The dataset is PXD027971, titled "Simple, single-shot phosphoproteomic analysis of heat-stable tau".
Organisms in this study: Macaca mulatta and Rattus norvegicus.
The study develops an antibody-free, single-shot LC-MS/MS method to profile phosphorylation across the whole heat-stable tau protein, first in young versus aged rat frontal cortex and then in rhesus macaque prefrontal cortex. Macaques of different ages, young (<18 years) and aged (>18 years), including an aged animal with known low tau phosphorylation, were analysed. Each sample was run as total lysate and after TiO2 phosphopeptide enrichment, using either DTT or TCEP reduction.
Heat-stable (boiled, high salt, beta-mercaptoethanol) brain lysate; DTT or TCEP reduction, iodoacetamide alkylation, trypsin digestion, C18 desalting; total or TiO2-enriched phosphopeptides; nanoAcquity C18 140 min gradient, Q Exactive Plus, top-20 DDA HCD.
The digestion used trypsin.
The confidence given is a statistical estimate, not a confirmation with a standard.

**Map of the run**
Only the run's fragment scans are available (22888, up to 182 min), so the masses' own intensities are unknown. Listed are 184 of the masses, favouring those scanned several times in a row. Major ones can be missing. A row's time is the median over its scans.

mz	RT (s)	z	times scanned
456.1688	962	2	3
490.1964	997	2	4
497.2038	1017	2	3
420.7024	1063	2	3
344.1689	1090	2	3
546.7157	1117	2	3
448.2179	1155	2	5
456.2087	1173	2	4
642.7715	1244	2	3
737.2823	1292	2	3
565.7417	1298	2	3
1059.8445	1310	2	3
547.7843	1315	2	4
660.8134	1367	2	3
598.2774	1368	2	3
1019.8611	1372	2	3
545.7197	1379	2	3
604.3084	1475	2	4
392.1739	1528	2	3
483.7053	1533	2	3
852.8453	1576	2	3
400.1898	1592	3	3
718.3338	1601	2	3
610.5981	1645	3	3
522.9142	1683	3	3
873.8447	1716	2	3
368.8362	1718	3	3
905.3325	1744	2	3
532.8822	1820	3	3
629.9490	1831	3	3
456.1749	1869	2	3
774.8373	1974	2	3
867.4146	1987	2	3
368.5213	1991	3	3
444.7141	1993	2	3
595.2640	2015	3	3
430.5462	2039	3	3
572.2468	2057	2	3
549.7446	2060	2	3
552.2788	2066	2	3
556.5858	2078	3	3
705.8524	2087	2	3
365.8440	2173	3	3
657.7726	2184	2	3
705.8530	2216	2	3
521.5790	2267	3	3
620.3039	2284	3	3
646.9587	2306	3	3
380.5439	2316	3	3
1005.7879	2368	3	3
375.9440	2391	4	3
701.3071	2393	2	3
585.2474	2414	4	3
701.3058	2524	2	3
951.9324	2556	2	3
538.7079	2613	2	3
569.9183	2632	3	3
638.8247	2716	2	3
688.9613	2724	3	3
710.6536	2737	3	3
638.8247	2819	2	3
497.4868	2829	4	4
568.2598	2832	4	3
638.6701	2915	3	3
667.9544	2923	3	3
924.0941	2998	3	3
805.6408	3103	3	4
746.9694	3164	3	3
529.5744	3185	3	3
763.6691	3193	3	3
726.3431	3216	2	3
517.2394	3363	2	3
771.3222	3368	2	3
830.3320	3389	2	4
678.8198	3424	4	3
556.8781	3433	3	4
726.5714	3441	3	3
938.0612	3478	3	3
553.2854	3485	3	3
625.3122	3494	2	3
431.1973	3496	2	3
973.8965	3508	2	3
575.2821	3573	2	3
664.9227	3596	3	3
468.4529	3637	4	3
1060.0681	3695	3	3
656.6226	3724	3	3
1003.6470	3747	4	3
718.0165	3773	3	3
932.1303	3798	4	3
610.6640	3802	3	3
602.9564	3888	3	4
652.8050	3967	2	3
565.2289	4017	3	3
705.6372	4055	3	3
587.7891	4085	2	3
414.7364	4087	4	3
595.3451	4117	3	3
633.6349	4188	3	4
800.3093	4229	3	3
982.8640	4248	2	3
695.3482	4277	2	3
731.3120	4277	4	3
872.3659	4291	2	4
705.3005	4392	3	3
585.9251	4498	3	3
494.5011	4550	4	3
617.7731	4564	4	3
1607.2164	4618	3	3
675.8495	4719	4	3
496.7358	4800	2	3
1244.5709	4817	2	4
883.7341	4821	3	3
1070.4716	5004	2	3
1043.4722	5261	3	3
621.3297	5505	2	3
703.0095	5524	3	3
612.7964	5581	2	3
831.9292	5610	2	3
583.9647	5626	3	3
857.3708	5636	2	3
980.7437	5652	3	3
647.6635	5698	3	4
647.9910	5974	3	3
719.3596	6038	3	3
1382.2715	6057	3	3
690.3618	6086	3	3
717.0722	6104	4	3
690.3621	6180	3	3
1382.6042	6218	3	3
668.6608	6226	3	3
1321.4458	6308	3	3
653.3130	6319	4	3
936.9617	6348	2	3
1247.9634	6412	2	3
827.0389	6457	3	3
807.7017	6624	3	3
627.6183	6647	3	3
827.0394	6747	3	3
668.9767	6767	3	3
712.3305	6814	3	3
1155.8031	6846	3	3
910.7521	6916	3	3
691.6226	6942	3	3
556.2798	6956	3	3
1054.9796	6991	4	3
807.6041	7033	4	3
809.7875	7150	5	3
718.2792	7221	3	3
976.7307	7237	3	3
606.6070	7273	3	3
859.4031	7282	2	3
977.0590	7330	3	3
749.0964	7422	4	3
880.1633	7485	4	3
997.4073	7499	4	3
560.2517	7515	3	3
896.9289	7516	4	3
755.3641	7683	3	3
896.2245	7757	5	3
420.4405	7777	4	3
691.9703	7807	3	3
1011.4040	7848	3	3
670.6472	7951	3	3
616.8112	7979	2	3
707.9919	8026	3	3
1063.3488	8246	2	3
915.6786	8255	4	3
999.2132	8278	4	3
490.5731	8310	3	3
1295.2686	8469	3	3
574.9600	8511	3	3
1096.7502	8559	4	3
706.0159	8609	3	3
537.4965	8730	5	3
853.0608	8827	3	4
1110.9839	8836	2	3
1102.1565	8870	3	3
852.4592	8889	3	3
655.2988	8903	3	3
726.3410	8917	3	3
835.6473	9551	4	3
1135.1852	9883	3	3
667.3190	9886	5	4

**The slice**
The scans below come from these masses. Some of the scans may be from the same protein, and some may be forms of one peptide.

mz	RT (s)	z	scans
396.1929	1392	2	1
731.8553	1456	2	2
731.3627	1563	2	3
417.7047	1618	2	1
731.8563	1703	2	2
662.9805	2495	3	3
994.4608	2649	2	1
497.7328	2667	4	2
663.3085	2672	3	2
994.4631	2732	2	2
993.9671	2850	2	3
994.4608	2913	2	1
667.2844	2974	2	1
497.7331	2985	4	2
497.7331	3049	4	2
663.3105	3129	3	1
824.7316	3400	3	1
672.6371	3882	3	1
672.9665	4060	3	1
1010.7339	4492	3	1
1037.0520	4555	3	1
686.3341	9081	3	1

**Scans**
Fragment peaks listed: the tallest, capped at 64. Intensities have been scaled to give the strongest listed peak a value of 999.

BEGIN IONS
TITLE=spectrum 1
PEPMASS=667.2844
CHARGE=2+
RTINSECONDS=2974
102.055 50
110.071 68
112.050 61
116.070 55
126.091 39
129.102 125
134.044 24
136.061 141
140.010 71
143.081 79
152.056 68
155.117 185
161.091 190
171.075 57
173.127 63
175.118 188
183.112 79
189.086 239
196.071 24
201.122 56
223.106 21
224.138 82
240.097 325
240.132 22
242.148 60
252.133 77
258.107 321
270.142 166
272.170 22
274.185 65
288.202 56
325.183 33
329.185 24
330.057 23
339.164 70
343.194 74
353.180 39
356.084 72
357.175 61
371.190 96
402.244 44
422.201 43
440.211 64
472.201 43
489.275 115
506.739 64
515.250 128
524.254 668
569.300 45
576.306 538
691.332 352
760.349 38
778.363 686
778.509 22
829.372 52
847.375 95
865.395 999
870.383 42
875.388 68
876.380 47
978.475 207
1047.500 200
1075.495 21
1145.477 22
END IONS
Possible peptides:
  TSS(ph)LSSDSSNLR 99%
Protein: Dysbindin domain-containing protein 2 (Dbndd2, A0ABK0LCG8, Rattus norvegicus)
Labelled peaks:
a2: 161.091
b2-H2O: 171.075
int. LS-CO: 173.127
y1: 175.118
int. LS-H2O: 183.112
b2: 189.086
int. LS: 201.122
b3-H3PO4: 258.107
y2: 288.202
b3: 356.084
b4-H3PO4: 371.190
y3: 402.244
y4: 489.275
y10-H3PO4++: 524.254
y5: 576.306
y6: 691.332
y7-H2O: 760.349
y7: 778.363
y8: 865.395
y9: 978.475
y10-H3PO4: 1047.500
y10: 1145.477

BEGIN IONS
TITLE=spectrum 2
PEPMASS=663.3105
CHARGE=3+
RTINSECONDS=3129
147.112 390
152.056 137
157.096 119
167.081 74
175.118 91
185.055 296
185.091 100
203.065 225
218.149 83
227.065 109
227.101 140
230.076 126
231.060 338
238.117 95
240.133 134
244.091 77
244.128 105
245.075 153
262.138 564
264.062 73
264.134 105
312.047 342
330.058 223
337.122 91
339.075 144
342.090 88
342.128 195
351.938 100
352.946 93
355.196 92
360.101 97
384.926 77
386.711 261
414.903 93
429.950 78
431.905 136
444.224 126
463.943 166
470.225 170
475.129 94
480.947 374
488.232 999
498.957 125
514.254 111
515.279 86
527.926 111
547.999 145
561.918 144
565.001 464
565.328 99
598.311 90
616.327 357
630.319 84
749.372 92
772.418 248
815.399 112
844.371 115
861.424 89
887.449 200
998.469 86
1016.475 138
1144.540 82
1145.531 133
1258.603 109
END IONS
Possible peptides:
  NDEDQKIEQ(deam)DGVKPEDK 55%
  N(deam)DEDQKIEQDGVKPEDK 40%
Protein: Neuromodulin (Gap43, P07936, Rattus norvegicus)
Labelled peaks (first sequence):
y1: 147.112
int. GV: 157.096
int. DE-H2O: 227.065
int. PE: 227.101
b2: 230.076
int. DQ: 244.091
y2-H2O: 244.128
int. DE: 245.075
y2: 262.138
b3-NH3: 342.090
int. PED: 342.128
int. KPE: 355.196
int. DED: 360.101
y7++: 386.711
y8++: 444.224
y4-H2O: 470.225
y4: 488.232
y5-H2O: 598.311
y5: 616.327
y13-NH3++: 749.372
y7: 772.418
y14++: 815.399
y8: 887.449
y9-H2O: 998.469
y9: 1016.475
y10: 1145.531
y11: 1258.603

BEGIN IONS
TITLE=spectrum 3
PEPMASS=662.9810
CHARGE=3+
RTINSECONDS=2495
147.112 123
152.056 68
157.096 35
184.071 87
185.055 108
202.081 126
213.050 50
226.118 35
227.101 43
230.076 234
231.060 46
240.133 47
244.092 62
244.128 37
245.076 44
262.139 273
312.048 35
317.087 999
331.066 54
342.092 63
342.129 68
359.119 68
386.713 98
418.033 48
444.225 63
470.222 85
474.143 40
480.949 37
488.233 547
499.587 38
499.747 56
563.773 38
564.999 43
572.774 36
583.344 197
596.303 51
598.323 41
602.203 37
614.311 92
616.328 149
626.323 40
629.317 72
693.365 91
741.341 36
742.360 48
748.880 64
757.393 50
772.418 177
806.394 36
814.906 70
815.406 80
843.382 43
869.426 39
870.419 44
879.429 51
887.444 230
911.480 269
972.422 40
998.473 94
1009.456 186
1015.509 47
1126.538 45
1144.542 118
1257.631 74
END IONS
Possible peptides:
  NDEDQKIEQDGVKPEDK 99%
Protein: Neuromodulin (Gap43, P07936, Rattus norvegicus)
Labelled peaks:
y1: 147.112
int. GV: 157.096
a2: 202.081
b2-NH3: 213.050
int. PE: 227.101
b2: 230.076
int. DQ: 244.092
y2-H2O: 244.128
int. DE: 245.076
y2: 262.139
b3-NH3: 342.092
int. PED: 342.129
b3: 359.119
y7++: 386.713
y8++: 444.225
y4-H2O: 470.222
b4: 474.143
y4: 488.233
y10-H2O++: 563.773
y10++: 572.774
y5-H2O: 598.323
b5: 602.203
y5: 616.328
y11++: 629.317
y12++: 693.365
b13-H2O++: 741.341
y13-NH3++: 748.880
y13++: 757.393
y7: 772.418
y14-NH3++: 806.394
y14++: 814.906
y14++ isotope: 815.406
b7: 843.382
y8-H2O: 869.426
y8-NH3: 870.419
y15++: 879.429
y8: 887.444
b8: 972.422
y9-NH3: 998.473
y9: 1015.509
y10-H2O: 1126.538
y10: 1144.542
y11: 1257.631

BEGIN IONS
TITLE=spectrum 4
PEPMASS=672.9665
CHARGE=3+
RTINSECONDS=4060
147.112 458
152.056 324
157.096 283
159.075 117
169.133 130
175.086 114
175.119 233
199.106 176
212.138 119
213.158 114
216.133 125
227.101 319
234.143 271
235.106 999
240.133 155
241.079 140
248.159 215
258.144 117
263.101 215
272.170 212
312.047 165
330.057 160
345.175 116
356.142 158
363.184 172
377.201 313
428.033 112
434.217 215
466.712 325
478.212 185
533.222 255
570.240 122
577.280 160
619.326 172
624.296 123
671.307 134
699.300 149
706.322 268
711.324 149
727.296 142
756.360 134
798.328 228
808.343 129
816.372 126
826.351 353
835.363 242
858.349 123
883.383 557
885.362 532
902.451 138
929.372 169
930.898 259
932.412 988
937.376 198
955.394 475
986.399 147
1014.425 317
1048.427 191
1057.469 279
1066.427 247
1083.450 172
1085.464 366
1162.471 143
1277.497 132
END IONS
Possible peptides:
  GVDN(deam)GRAPDMAPEEVDESK 90%
Protein: Neurabin-2 (Ppp1r9b, O35274, Rattus norvegicus)
Labelled peaks:
y1: 147.112
b2: 157.096
y2-H2O: 216.133
y2: 234.143
y3-H2O: 345.175
int. PEE: 356.142
y3: 363.184
y8++: 466.712
y4: 478.212
int. PEEVD: 570.240
y5: 577.280
b7: 671.307
y6: 706.322
y7: 835.363
b9: 883.383
y17++: 930.898
y8: 932.412
b10: 1014.425
a11: 1057.469
b11: 1085.464

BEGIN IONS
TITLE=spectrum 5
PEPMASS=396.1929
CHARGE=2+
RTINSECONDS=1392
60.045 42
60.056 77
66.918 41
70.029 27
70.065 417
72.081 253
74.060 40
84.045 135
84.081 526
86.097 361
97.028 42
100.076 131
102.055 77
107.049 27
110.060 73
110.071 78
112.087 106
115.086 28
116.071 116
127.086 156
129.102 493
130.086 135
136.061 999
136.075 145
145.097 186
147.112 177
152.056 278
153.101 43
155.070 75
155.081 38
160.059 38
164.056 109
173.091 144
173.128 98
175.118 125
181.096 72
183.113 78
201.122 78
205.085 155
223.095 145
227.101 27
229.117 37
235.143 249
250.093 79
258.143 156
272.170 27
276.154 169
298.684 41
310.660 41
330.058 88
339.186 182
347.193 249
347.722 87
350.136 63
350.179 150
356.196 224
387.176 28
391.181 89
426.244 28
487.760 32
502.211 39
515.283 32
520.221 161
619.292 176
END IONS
Possible peptides:
  ATVEDEK 90%
Protein: Heat shock cognate 71 kDa protein (Hspa8, P63018, Rattus norvegicus)
Labelled peaks:
imm V: 72.081
imm T: 74.060
imm E-H2O: 84.045
imm K-NH3: 84.081
imm E: 102.055
y1-H2O: 129.102
y1-NH3: 130.086
a2: 145.097
y1: 147.112
b2-H2O: 155.081
b2: 173.091
y2-H2O: 258.143
y2: 276.154
y3: 391.181
y4-H2O: 502.211
y4: 520.221
y5: 619.292

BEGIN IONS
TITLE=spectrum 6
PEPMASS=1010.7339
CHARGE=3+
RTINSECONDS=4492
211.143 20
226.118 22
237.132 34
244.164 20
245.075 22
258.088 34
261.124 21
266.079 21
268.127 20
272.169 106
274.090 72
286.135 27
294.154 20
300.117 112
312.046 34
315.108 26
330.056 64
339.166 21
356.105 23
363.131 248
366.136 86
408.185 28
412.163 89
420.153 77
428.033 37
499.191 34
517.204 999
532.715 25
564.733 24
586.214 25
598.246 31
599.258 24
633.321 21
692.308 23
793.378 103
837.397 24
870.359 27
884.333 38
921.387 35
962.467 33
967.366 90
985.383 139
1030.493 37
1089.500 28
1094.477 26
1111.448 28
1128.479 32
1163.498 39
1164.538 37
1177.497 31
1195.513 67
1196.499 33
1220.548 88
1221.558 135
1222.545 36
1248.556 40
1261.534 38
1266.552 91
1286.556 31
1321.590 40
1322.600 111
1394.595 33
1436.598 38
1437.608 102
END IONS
Possible peptides:
  SPNPSDGGGDTPLAQSDEEDGDGGGAEPGPC(cam)S with an M+1 precursor 90%
Protein: Dysbindin domain-containing protein 2 (Dbndd2, A0ABK0LCG8, Rattus norvegicus)
Labelled peaks:
int. PL: 211.143
int. DE: 245.075
int. PC(cam): 258.088
y2: 266.079
int. PSD: 300.117
int. GPC(cam): 315.108
y3: 363.131
int. PGPC(cam): 412.163
y4: 420.153
y5-H2O: 499.191
y5: 517.204
b6: 598.246
b10: 884.333
b11-H2O: 967.366
b11: 985.383
b13-H2O: 1177.497
b13: 1195.513
b14: 1266.552
b15: 1394.595

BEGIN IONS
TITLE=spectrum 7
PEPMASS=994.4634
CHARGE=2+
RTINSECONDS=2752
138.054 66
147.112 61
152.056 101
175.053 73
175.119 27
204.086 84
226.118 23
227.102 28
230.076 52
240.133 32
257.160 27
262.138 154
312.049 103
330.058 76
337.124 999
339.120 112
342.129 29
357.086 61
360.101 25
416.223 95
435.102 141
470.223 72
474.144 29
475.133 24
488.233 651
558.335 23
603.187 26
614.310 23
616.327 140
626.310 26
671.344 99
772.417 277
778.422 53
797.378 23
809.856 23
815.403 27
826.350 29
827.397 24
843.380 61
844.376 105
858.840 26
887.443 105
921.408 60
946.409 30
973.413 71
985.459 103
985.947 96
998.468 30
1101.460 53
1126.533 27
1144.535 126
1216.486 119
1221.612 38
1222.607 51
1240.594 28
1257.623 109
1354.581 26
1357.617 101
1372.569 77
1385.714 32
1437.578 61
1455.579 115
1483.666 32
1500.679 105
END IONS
Compared with scan 3, the neutral mass is about 0.99 Da heavier. Shared peaks include that scan's y1, y2, y4, y5, y7, y8, y10 and y11. Shifted by that mass, divided by the ion's charge: scan 3's b5 to 603.187, b7 to 844.376, b8 to 973.413, y14++ to 815.403.
Possible peptides:
  NDEDQ(deam)KIEQDGVKPEDK 80%
  N(deam)DEDQKIEQDGVKPEDK 15%
Protein: Neuromodulin (Gap43, P07936, Rattus norvegicus)
Labelled peaks (first sequence):
y1: 147.112
int. PE: 227.102
b2: 230.076
y2: 262.138
int. PED: 342.129
int. DED: 360.101
y4-H2O: 470.223
b4: 474.144
y4: 488.233
b5: 603.187
y5: 616.327
y7: 772.417
y14++: 815.403
b7-H2O: 826.350
b7: 844.376
y8: 887.443
b16++: 921.408
b8: 973.413
precursor-H2O++: 985.459
precursor-NH3++: 985.947
y9-NH3: 998.468
b9: 1101.460
y10-H2O: 1126.533
y10: 1144.535
b10: 1216.486
y11-NH3: 1240.594
y11: 1257.623
b12-H2O: 1354.581
b12: 1372.569
y12: 1385.714
b13-NH3: 1483.666
b13: 1500.679

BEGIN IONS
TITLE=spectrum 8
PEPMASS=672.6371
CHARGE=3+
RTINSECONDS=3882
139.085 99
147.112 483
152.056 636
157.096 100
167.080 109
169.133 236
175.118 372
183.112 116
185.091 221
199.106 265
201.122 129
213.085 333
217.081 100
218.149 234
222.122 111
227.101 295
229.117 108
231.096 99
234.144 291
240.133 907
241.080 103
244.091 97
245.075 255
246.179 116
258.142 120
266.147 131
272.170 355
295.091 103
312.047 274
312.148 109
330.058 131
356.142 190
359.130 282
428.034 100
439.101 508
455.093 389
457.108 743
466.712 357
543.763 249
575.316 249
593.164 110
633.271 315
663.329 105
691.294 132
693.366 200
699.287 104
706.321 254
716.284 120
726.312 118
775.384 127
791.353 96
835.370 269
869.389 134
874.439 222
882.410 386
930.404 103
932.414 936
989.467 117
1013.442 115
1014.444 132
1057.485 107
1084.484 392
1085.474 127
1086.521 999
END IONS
Relative to scan 4, the neutral mass is about 0.99 Da lighter. The peaks in common include scan 4's b2, y1, y2, y6, y7, y8 and y8++. Shifted by that mass, divided by the ion's charge: that scan's b9 to 882.410, b10 to 1013.442, b11 to 1084.484, y17++ to 930.404.
Possible peptides:
  GVDNGRAPDMAPEEVDESK 90%
Protein: Neurabin-2 (Ppp1r9b, O35274, Rattus norvegicus)
Labelled peaks:
b2-H2O: 139.085
y1: 147.112
b2: 157.096
y4-NH3++: 231.096
y2: 234.144
int. PEE: 356.142
y8++: 466.712
y6: 706.321
y7: 835.370
b9: 882.410
y17++: 930.404
y8: 932.414
b10: 1013.442
b10 isotope: 1014.444
b11: 1084.484

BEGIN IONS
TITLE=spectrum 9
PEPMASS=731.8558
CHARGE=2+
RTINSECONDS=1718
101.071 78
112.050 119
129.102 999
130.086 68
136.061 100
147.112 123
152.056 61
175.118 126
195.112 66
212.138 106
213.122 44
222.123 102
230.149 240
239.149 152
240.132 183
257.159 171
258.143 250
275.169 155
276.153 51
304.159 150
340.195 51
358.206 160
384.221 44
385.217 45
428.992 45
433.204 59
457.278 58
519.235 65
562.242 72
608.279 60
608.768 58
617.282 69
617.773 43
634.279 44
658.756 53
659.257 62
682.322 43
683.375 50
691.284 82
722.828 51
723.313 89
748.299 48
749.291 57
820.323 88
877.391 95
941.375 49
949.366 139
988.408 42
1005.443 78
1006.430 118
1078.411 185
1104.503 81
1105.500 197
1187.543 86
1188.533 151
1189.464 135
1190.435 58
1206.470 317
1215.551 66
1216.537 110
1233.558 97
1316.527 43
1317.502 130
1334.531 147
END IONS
Possible peptides:
  TKQVEKN(deam)DEDQK 95%
Protein: Neuromodulin (Gap43, P07936, Rattus norvegicus)
Labelled peaks:
imm Q: 101.071
y1-H2O: 129.102
y1-NH3: 130.086
y1: 147.112
b2-H2O: 212.138
b2-NH3: 213.122
b2: 230.149
y2-H2O: 257.159
y2-NH3: 258.143
y2: 275.169
b3-H2O: 340.195
b3: 358.206
b4: 457.278
y4: 519.235
y10-H2O++: 608.279
y10-NH3++: 608.768
y10++: 617.282
y5: 634.279
y6: 749.291
y7: 877.391
y8-H2O: 988.408
y8: 1006.430
y9: 1105.500
b10: 1188.533
y10-H2O: 1215.551
y10-NH3: 1216.537
y10: 1233.558

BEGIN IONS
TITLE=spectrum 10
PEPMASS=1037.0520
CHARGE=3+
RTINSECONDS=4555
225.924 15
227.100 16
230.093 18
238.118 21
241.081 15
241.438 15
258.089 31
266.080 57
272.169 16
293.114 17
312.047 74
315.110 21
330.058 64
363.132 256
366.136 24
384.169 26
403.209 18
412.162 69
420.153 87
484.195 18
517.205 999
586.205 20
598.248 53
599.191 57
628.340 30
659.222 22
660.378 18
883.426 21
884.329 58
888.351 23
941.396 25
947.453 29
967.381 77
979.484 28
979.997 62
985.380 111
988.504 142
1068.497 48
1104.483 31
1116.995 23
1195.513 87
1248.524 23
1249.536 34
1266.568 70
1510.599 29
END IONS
Possible peptides:
  SPNPSDGGGDTPLAQS(ph)DEEDGDGGGAEPGPC(cam)S 90%
Protein: Dysbindin domain-containing protein 2 (Dbndd2, A0ABK0LCG8, Rattus norvegicus)
Labelled peaks:
int. EP: 227.100
int. PC(cam)-CO: 230.093
int. PC(cam): 258.089
y2: 266.080
int. GPC(cam): 315.110
y3: 363.132
int. PGPC(cam): 412.162
y4: 420.153
y5: 517.205
b6: 598.248
b10: 884.329
y10: 888.351
b11-H2O: 967.381
b11: 985.380
b13: 1195.513
b14-H2O: 1248.524
b14-NH3: 1249.536
b14: 1266.568

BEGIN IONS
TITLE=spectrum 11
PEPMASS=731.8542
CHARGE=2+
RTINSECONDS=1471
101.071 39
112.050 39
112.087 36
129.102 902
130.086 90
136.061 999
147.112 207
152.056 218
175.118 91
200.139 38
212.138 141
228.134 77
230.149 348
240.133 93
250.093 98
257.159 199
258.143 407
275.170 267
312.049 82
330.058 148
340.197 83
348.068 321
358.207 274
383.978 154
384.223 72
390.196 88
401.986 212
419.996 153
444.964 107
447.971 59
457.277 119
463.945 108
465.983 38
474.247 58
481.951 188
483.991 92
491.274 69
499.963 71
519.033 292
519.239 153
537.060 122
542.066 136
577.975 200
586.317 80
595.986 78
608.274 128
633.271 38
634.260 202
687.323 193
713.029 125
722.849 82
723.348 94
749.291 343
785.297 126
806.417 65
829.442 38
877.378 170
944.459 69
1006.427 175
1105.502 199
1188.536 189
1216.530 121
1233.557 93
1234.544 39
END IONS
Same precursor as scan 9, but 4 min earlier. Shared peaks include that scan's y1, y2, y4, y6, y7, y8, y9 and y10.
Possible peptides:
  TKQVEKN(deam)DEDQK 99%
Protein: Neuromodulin (Gap43, P07936, Rattus norvegicus)
Labelled peaks:
imm Q: 101.071
y1-H2O: 129.102
y1-NH3: 130.086
y1: 147.112
int. QV-CO: 200.139
b2-H2O: 212.138
int. QV: 228.134
b2: 230.149
y2-H2O: 257.159
y2-NH3: 258.143
y2: 275.170
b3-H2O: 340.197
b3: 358.207
y3: 390.196
b4: 457.277
y4: 519.239
b5: 586.317
y10-H2O++: 608.274
y5: 634.260
precursor-H2O++: 722.849
precursor-H2O++ isotope: 723.348
y6: 749.291
b7: 829.442
y7: 877.378
b8: 944.459
y8: 1006.427
y9: 1105.502
b10: 1188.536
y10-NH3: 1216.530
y10: 1233.557

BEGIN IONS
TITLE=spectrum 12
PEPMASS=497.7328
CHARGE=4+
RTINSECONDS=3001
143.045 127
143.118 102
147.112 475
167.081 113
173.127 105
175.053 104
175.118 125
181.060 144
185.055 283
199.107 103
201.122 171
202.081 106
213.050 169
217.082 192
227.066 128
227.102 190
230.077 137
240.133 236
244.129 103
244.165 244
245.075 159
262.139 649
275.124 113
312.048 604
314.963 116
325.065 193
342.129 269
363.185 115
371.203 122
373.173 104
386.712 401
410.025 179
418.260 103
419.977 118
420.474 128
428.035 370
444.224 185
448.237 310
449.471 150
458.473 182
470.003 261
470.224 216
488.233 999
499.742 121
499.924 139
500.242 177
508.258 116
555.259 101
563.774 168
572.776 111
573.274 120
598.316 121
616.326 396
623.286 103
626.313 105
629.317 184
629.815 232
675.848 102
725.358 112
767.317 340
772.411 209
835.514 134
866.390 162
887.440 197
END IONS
Possible peptides:
  NDEDQKIEQDGVKPEDK with an M+1 precursor 55%
  NDEDQ(deam)KIEQDGVKPEDK 30%
Protein: Neuromodulin (Gap43, P07936, Rattus norvegicus)
Labelled peaks (first sequence):
y1: 147.112
int. PE-CO: 199.107
a2: 202.081
b2-NH3: 213.050
int. DE-CO: 217.082
int. DE-H2O: 227.066
int. PE: 227.102
b2: 230.077
y2-H2O: 244.129
int. DE: 245.075
y2: 262.139
int. PED: 342.129
y3-H2O: 373.173
y7++: 386.712
y8++: 444.224
y4-H2O: 470.224
y4: 488.233
y9-NH3++: 499.742
y9-NH3++ isotope: 500.242
y9++: 508.258
y10-H2O++: 563.774
y10++: 572.776
y10++ isotope: 573.274
y5-H2O: 598.316
y5: 616.326
y11++: 629.317
y11++ isotope: 629.815
y7: 772.411
y8: 887.440

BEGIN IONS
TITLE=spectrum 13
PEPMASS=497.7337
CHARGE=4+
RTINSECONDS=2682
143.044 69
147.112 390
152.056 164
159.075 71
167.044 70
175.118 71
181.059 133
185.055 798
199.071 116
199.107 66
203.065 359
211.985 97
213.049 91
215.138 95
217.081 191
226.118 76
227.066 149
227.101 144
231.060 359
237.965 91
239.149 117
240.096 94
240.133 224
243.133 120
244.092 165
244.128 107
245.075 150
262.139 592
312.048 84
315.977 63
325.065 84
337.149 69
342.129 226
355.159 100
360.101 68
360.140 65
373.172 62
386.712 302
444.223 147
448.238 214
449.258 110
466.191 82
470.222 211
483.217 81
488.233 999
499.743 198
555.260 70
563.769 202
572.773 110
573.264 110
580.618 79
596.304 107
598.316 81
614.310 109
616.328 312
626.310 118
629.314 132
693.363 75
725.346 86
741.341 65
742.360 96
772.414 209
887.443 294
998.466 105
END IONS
Relative to scan 3, this peptide measures about 0.98 Da heavier. Recurring here: scan 3's y5, y7, y7++, y8, y8++, y10++, y11++ and y12++. Shifted by that mass: scan 3's b2 to 231.060, b3 to 360.101.
Possible peptides:
  N(deam)DEDQKIEQDGVKPEDK 95%
Protein: Neuromodulin (Gap43, P07936, Rattus norvegicus)
Labelled peaks:
y1: 147.112
int. PE-CO: 199.107
a2: 203.065
b2-H2O: 213.049
int. IE-CO: 215.138
int. DE-CO: 217.081
int. DE-H2O: 227.066
int. PE: 227.101
b2: 231.060
int. IE: 243.133
int. DQ: 244.092
y2-H2O: 244.128
int. DE: 245.075
y2: 262.139
int. PED: 342.129
b3: 360.101
y3-H2O: 373.172
y7++: 386.712
y8++: 444.223
y4-H2O: 470.222
y4: 488.233
y9-NH3++: 499.743
y10-H2O++: 563.769
y10++: 572.773
y5-H2O: 598.316
y5: 616.328
y11++: 629.314
y12++: 693.363
y7: 772.414
y8: 887.443
y9-NH3: 998.466

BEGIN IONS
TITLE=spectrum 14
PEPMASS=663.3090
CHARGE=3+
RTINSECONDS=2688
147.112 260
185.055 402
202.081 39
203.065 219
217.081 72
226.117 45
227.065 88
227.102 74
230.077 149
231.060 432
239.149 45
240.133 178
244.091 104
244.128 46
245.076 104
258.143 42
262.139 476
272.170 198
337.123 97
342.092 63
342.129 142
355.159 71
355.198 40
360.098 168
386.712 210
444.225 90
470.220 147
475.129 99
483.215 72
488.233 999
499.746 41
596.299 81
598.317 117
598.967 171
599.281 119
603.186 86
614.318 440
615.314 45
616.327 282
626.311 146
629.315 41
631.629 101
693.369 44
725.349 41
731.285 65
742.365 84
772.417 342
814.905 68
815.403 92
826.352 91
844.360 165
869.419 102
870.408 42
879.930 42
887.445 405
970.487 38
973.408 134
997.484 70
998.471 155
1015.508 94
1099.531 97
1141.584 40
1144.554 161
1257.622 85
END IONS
The same neutral mass as scan 13, at another charge and at about the same time. Shared peaks include scan 13's y4, y5, y7, y7++, y8, y8++, y11++ and y12++.
Possible peptides:
  N(deam)DEDQKIEQDGVKPEDK 95%
Protein: Neuromodulin (Gap43, P07936, Rattus norvegicus)
Labelled peaks:
y1: 147.112
a2: 203.065
int. DE-CO: 217.081
int. DE-H2O: 227.065
int. PE: 227.102
b2: 231.060
int. DQ: 244.091
y2-H2O: 244.128
int. DE: 245.076
y2: 262.139
b3-H2O: 342.092
int. PED: 342.129
int. KPE: 355.198
b3: 360.098
y7++: 386.712
y8++: 444.225
y4-H2O: 470.220
b4: 475.129
y4: 488.233
y9-NH3++: 499.746
y5-H2O: 598.317
b5: 603.186
y5: 616.327
y11++: 629.315
y12++: 693.369
b6: 731.285
y7: 772.417
y14++: 814.905
y14++ isotope: 815.403
b7-H2O: 826.352
b7: 844.360
y8: 887.445
b8: 973.408
y9-H2O: 997.484
y9-NH3: 998.471
y9: 1015.508
y10: 1144.554
y11: 1257.622

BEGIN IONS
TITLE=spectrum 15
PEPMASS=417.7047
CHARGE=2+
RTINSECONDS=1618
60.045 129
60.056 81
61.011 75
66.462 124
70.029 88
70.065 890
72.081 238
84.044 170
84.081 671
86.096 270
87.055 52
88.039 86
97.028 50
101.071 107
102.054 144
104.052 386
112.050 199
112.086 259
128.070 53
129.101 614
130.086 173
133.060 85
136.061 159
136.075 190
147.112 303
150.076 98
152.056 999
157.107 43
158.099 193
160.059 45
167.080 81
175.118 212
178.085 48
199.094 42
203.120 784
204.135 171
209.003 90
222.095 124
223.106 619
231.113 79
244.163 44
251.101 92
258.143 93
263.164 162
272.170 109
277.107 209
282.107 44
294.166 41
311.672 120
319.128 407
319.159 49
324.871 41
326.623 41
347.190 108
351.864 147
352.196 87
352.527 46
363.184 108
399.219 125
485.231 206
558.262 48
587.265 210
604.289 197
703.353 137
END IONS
Possible peptides:
  MVQEAEK 95%
Protein: Heat shock cognate 71 kDa protein (Hspa8, P63018, Rattus norvegicus)
Labelled peaks:
imm V: 72.081
imm E-H2O: 84.044
imm K-NH3: 84.081
imm Q: 101.071
imm E: 102.054
imm M: 104.052
y1-H2O: 129.101
y1-NH3: 130.086
y1: 147.112
a2: 203.120
b2: 231.113
y2-H2O: 258.143
y3: 347.190
y5-NH3: 587.265
y5: 604.289
y6: 703.353

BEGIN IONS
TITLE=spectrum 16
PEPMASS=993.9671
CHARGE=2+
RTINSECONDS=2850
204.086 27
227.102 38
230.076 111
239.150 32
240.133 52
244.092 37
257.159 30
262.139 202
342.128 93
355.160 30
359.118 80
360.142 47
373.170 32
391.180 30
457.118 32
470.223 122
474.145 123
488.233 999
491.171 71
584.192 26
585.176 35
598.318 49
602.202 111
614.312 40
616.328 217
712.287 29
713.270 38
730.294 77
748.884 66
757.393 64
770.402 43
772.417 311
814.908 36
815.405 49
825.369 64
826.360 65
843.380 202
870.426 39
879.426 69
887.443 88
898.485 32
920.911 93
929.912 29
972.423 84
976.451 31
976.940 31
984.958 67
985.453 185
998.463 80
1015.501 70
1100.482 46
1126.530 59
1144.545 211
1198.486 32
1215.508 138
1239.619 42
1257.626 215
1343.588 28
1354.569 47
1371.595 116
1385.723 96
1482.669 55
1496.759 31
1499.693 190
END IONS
The same neutral mass as scan 3, at another charge, but 6 min later. Shared peaks include that scan's y7, y8, y9, y10, y11, y13++, y14++ and y15++.
Possible peptides:
  NDEDQKIEQDGVKPEDK 99%
Protein: Neuromodulin (Gap43, P07936, Rattus norvegicus)
Labelled peaks:
int. PE: 227.102
b2: 230.076
int. DQ: 244.092
int. QK: 257.159
y2: 262.139
int. PED: 342.128
b3: 359.118
y3-H2O: 373.170
y3: 391.180
b4-NH3: 457.118
y4-H2O: 470.223
b4: 474.145
y4: 488.233
b5-H2O: 584.192
b5-NH3: 585.176
y5-H2O: 598.318
b5: 602.202
y5: 616.328
b6-H2O: 712.287
b6-NH3: 713.270
b6: 730.294
y13-NH3++: 748.884
y13++: 757.393
y7: 772.417
y14++: 814.908
y14++ isotope: 815.405
b7-H2O: 825.369
b7-NH3: 826.360
b7: 843.380
y15++: 879.426
y8: 887.443
b16++: 920.911
b8: 972.423
precursor-H2O++: 984.958
precursor-NH3++: 985.453
y9: 1015.501
b9: 1100.482
y10-H2O: 1126.530
y10: 1144.545
b10-NH3: 1198.486
b10: 1215.508
y11-H2O: 1239.619
y11: 1257.626
b12-NH3: 1354.569
b12: 1371.595
y12: 1385.723
b13-NH3: 1482.669
y13-NH3: 1496.759
b13: 1499.693

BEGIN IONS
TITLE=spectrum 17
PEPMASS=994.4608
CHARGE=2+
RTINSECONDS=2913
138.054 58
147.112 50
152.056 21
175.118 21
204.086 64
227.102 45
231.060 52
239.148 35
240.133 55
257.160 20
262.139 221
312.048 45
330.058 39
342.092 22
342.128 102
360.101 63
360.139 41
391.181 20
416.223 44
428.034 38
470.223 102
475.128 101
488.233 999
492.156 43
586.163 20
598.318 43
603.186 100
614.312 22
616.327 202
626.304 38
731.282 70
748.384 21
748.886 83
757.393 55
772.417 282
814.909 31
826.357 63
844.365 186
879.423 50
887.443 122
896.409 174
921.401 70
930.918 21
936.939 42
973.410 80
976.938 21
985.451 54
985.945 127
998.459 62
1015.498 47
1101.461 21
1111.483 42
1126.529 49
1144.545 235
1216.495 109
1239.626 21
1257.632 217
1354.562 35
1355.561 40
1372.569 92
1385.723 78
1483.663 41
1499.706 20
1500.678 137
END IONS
Same neutral mass as scan 13, at another charge, but 4 min later. Shared peaks include that scan's b2, b3, y1, y2, y4, y5, y7 and y8.
Possible peptides:
  N(deam)DEDQKIEQDGVKPEDK 99%
Protein: Neuromodulin (Gap43, P07936, Rattus norvegicus)
Labelled peaks:
y1: 147.112
int. PE: 227.102
b2: 231.060
int. QK: 257.160
y2: 262.139
b3-H2O: 342.092
int. PED: 342.128
b3: 360.101
y3: 391.181
y4-H2O: 470.223
b4: 475.128
y4: 488.233
b5-NH3: 586.163
y5-H2O: 598.318
b5: 603.186
y5: 616.327
b6: 731.282
y13-H2O++: 748.384
y13-NH3++: 748.886
y13++: 757.393
y7: 772.417
y14++: 814.909
b7-H2O: 826.357
b7: 844.365
y15++: 879.423
y8: 887.443
b16++: 921.401
y16++: 936.939
b8: 973.410
precursor-H2O++: 985.451
precursor-NH3++: 985.945
y9: 1015.498
b9: 1101.461
y10-H2O: 1126.529
y10: 1144.545
b10: 1216.495
y11-H2O: 1239.626
y11: 1257.632
b12-H2O: 1354.562
b12-NH3: 1355.561
b12: 1372.569
y12: 1385.723
b13-NH3: 1483.663
b13: 1500.678

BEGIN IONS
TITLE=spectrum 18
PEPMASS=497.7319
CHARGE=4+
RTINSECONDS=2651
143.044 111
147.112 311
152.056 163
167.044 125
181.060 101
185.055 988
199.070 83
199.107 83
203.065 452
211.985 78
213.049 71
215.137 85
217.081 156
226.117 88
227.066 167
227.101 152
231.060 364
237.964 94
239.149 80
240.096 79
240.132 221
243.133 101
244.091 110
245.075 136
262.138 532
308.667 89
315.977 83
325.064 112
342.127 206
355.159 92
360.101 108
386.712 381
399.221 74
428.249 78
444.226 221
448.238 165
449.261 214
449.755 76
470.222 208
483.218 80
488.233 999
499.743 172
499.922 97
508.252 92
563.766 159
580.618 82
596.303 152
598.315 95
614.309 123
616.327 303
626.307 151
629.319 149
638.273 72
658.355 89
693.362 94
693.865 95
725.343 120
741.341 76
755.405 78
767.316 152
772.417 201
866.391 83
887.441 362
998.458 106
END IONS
The same neutral mass as scan 14, at another charge. Recurring here: that scan's y4, y5, y7, y7++, y8, y8++, y11++ and y12++.
Possible peptides:
  N(deam)DEDQKIEQDGVKPEDK 95%
Protein: Neuromodulin (Gap43, P07936, Rattus norvegicus)
Labelled peaks:
y1: 147.112
int. PE-CO: 199.107
a2: 203.065
b2-H2O: 213.049
int. IE-CO: 215.137
int. DE-CO: 217.081
int. DE-H2O: 227.066
int. PE: 227.101
b2: 231.060
int. IE: 243.133
int. DQ: 244.091
int. DE: 245.075
y2: 262.138
y5++: 308.667
int. PED: 342.127
b3: 360.101
y7++: 386.712
y8++: 444.226
y4-H2O: 470.222
y4: 488.233
y9-NH3++: 499.743
y9++: 508.252
y10-H2O++: 563.766
y5-H2O: 598.315
y5: 616.327
y11++: 629.319
y12++: 693.362
y12++ isotope: 693.865
y7: 772.417
y8: 887.441

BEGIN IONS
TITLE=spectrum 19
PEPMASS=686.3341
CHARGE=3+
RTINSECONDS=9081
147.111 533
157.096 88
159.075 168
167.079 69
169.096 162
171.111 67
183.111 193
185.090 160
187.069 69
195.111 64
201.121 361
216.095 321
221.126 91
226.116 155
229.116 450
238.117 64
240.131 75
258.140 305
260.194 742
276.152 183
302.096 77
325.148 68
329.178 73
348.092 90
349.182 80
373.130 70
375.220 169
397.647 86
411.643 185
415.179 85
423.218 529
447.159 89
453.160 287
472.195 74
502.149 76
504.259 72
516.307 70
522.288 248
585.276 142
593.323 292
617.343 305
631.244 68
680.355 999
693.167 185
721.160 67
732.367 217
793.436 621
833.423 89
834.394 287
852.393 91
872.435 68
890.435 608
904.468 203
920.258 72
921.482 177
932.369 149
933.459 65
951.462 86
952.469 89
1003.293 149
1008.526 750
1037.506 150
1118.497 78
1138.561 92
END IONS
Possible peptides:
  LDADAVS(ph)PTVSQLSAVFEK 95%
Protein: Neurabin-2 (Ppp1r9b, O35274, Rattus norvegicus)
Labelled peaks:
y1: 147.111
int. SA: 159.075
int. AV: 171.111
int. DA: 187.069
a2: 201.121
int. SQ: 216.095
b2: 229.116
y2-H2O: 258.140
y2: 276.152
int. DAD: 302.096
int. SQL: 329.178
int. DADA: 373.130
b4: 415.179
y3: 423.218
y4: 522.288
b6: 585.276
y5: 593.323
y6: 680.355
y7: 793.436
b9-H3PO4: 852.393
y8-NH3: 904.468
b9-H2O: 932.369
b10-H3PO4: 951.462
b10-H3PO4 isotope: 952.469
y9: 1008.526

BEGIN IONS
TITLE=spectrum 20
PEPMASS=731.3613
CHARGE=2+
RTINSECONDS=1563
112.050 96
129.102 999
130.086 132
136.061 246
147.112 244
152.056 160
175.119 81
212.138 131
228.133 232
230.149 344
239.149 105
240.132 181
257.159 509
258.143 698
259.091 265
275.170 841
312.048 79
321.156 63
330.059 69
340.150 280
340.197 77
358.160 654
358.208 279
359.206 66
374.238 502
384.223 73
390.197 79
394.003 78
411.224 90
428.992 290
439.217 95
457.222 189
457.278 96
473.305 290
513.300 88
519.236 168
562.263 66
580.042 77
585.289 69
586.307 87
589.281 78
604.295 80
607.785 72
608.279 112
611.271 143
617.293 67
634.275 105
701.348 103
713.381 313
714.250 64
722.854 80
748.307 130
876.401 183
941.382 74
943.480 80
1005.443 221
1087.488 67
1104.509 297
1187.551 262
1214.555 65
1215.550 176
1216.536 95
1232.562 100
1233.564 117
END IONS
Against scan 11, the neutral mass is about 0.99 Da lighter. Shared peaks include scan 11's b2, b3, b4, y1, y2, y3 and y4. Shifted by that mass: scan 11's b8 to 943.480, b10 to 1187.551, y6 to 748.307, y7 to 876.401, y8 to 1005.443.
Possible peptides:
  TKQVEKNDEDQK 99%
Protein: Neuromodulin (Gap43, P07936, Rattus norvegicus)
Labelled peaks:
y1-H2O: 129.102
y1-NH3: 130.086
y1: 147.112
b2-H2O: 212.138
int. QV: 228.133
b2: 230.149
y2-H2O: 257.159
y2-NH3: 258.143
y2: 275.170
b3-H2O: 340.197
b3: 358.208
y3: 390.197
b4: 457.278
y4: 519.236
y10-H2O++: 607.785
y10-NH3++: 608.279
precursor-NH3++: 722.854
y6: 748.307
y7: 876.401
b8: 943.480
y8: 1005.443
y9-NH3: 1087.488
y9: 1104.509
b10: 1187.551
y10-H2O: 1214.555
y10-NH3: 1215.550
y10: 1232.562
y10 isotope: 1233.564

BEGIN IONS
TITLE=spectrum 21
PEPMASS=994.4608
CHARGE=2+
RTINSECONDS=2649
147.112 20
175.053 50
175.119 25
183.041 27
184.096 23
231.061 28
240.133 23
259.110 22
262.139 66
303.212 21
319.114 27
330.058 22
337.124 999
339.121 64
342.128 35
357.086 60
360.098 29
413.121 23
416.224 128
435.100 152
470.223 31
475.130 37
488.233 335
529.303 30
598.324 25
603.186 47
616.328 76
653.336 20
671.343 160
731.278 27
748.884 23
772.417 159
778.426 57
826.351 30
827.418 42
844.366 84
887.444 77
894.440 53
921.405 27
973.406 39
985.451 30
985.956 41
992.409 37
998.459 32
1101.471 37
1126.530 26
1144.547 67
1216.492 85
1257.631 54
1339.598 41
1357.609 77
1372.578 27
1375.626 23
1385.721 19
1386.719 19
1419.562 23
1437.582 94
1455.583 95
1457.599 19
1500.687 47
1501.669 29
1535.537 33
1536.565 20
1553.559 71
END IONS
The same precursor as scan 17, but 4 min earlier. Recurring here: scan 17's y2, y4, y5, y7, y8, y10, y11 and y12.
Possible peptides:
  N(deam)DEDQKIEQDGVKPEDK 99%
Protein: Neuromodulin (Gap43, P07936, Rattus norvegicus)
Labelled peaks:
y1: 147.112
b2: 231.061
y2: 262.139
int. PED: 342.128
b3: 360.098
y4-H2O: 470.223
b4: 475.130
y4: 488.233
y5-H2O: 598.324
b5: 603.186
y5: 616.328
b6: 731.278
y13-NH3++: 748.884
y7: 772.417
b7-H2O: 826.351
b7: 844.366
y8: 887.444
b16++: 921.405
b8: 973.406
precursor-H2O++: 985.451
precursor-H2O++ isotope: 985.956
b9: 1101.471
y10-H2O: 1126.530
y10: 1144.547
b10: 1216.492
y11: 1257.631
b12: 1372.578
y12: 1385.721
y12 isotope: 1386.719
b13: 1500.687

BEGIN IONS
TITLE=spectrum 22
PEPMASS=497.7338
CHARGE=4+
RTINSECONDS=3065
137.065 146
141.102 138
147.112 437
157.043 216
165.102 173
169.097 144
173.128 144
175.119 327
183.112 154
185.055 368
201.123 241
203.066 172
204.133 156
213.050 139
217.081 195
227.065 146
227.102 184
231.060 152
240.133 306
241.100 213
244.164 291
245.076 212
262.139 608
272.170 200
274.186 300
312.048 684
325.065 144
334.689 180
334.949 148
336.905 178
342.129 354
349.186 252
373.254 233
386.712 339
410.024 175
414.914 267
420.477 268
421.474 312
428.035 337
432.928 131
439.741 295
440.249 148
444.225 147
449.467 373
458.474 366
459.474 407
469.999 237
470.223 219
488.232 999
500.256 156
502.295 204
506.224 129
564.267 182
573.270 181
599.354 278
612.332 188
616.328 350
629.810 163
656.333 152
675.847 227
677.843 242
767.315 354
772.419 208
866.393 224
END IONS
The same precursor as scan 13, but 6 min later. A modification may sit on another residue here, which would move the fragments between the two sites. The peaks in common include that scan's y1, y2, y4, y5, y7, y7++ and y8++.
Possible peptides:
  NDEDQKIEQ(deam)DGVKPEDK 70%
  N(deam)DEDQKIEQDGVKPEDK 15%
  NDEDQKIEQDGVKPEDK with an M+1 precursor 10%
Protein: Neuromodulin (Gap43, P07936, Rattus norvegicus)
Labelled peaks (first sequence):
y1: 147.112
b2-NH3: 213.050
y2: 262.139
int. PED: 342.129
y7++: 386.712
y8++: 444.225
y4-H2O: 470.223
y4: 488.232
y10-H2O++: 564.267
y10++: 573.270
y5: 616.328
y11++: 629.810
y7: 772.419

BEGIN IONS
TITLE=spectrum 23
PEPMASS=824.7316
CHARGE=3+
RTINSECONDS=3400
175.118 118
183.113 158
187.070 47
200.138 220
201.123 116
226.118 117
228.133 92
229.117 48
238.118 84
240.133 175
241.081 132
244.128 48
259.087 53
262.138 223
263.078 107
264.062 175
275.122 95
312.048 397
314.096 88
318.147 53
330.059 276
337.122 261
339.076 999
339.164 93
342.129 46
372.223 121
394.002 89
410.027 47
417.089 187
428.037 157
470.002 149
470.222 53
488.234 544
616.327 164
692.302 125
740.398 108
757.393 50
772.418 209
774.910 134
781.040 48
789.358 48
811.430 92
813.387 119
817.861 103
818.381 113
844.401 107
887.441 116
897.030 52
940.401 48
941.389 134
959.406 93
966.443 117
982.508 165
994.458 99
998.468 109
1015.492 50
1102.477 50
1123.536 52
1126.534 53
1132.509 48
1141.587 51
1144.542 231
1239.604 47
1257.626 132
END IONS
Possible peptides:
  QVEKNDEDQKIEQDGVKPEDK with an M+1 precursor 60%
  QVEKN(deam)DEDQKIEQDGVKPEDK 20%
Protein: Neuromodulin (Gap43, P07936, Rattus norvegicus), if the peptide is right
Labelled peaks (first sequence):
a2: 200.138
b2: 228.133
y2-H2O: 244.128
y2: 262.138
b3-H2O: 339.164
int. PED: 342.129
y4-H2O: 470.222
y4: 488.234
y5: 616.327
y13++: 757.393
y7: 772.418
y8: 887.441
b8-H2O: 940.401
y9-NH3: 998.468
y9: 1015.492
y10-H2O: 1126.534
y10: 1144.542
y11: 1257.626

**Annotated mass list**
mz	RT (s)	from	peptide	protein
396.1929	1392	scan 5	ATVEDEK	Hspa8
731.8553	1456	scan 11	TKQVEKN(deam)DEDQK	Gap43
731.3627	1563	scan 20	TKQVEKNDEDQK	Gap43
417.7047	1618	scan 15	MVQEAEK	Hspa8
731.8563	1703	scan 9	TKQVEKN(deam)DEDQK	Gap43
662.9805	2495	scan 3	NDEDQKIEQDGVKPEDK	Gap43
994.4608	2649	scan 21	N(deam)DEDQKIEQDGVKPEDK	Gap43
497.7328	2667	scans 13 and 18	N(deam)DEDQKIEQDGVKPEDK	Gap43
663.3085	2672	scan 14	N(deam)DEDQKIEQDGVKPEDK	Gap43
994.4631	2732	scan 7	NDEDQ(deam)KIEQDGVKPEDK (site uncertain)	Gap43
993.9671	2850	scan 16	NDEDQKIEQDGVKPEDK	Gap43
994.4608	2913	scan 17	N(deam)DEDQKIEQDGVKPEDK	Gap43
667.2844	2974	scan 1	TSS(ph)LSSDSSNLR	Dbndd2
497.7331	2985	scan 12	NDEDQKIEQDGVKPEDK with an M+1 precursor (modification uncertain)	Gap43
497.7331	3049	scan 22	NDEDQKIEQ(deam)DGVKPEDK (modification uncertain)	Gap43
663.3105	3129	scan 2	NDEDQKIEQ(deam)DGVKPEDK (site uncertain)	Gap43
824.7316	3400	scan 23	QVEKNDEDQKIEQDGVKPEDK with an M+1 precursor (uncertain)	Gap43, if the peptide is right
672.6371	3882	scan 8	GVDNGRAPDMAPEEVDESK	Ppp1r9b
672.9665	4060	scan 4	GVDN(deam)GRAPDMAPEEVDESK	Ppp1r9b
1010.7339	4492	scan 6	SPNPSDGGGDTPLAQSDEEDGDGGGAEPGPC(cam)S with an M+1 precursor	Dbndd2
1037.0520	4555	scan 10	SPNPSDGGGDTPLAQS(ph)DEEDGDGGGAEPGPC(cam)S	Dbndd2
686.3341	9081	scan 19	LDADAVS(ph)PTVSQLSAVFEK	Ppp1r9b

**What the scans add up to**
- Scans 1, 6 and 10: 2 peptides of Dysbindin domain-containing protein 2 (Dbndd2, A0ABK0LCG8, Rattus norvegicus). These scans cover residues 309-352 of its 352 residues.
- Scans 2, 3, 7, 9, 11, 12, 13, 14, 16, 17, 18, 20, 21 and 22: 2 peptides of Neuromodulin (Gap43, P07936, Rattus norvegicus). These scans cover residues 8-30 of its 226 residues. Scan 23 may belong here too.
- Scans 4, 8 and 19: 2 peptides of Neurabin-2 (Ppp1r9b, O35274, Rattus norvegicus). These scans cover residues 199-217 and 365-383 of its 817 residues.
- Scans 5 and 15: 2 peptides of Heat shock cognate 71 kDa protein (Hspa8, P63018, Rattus norvegicus). These scans cover residues 518-524 and 551-557 of its 646 residues.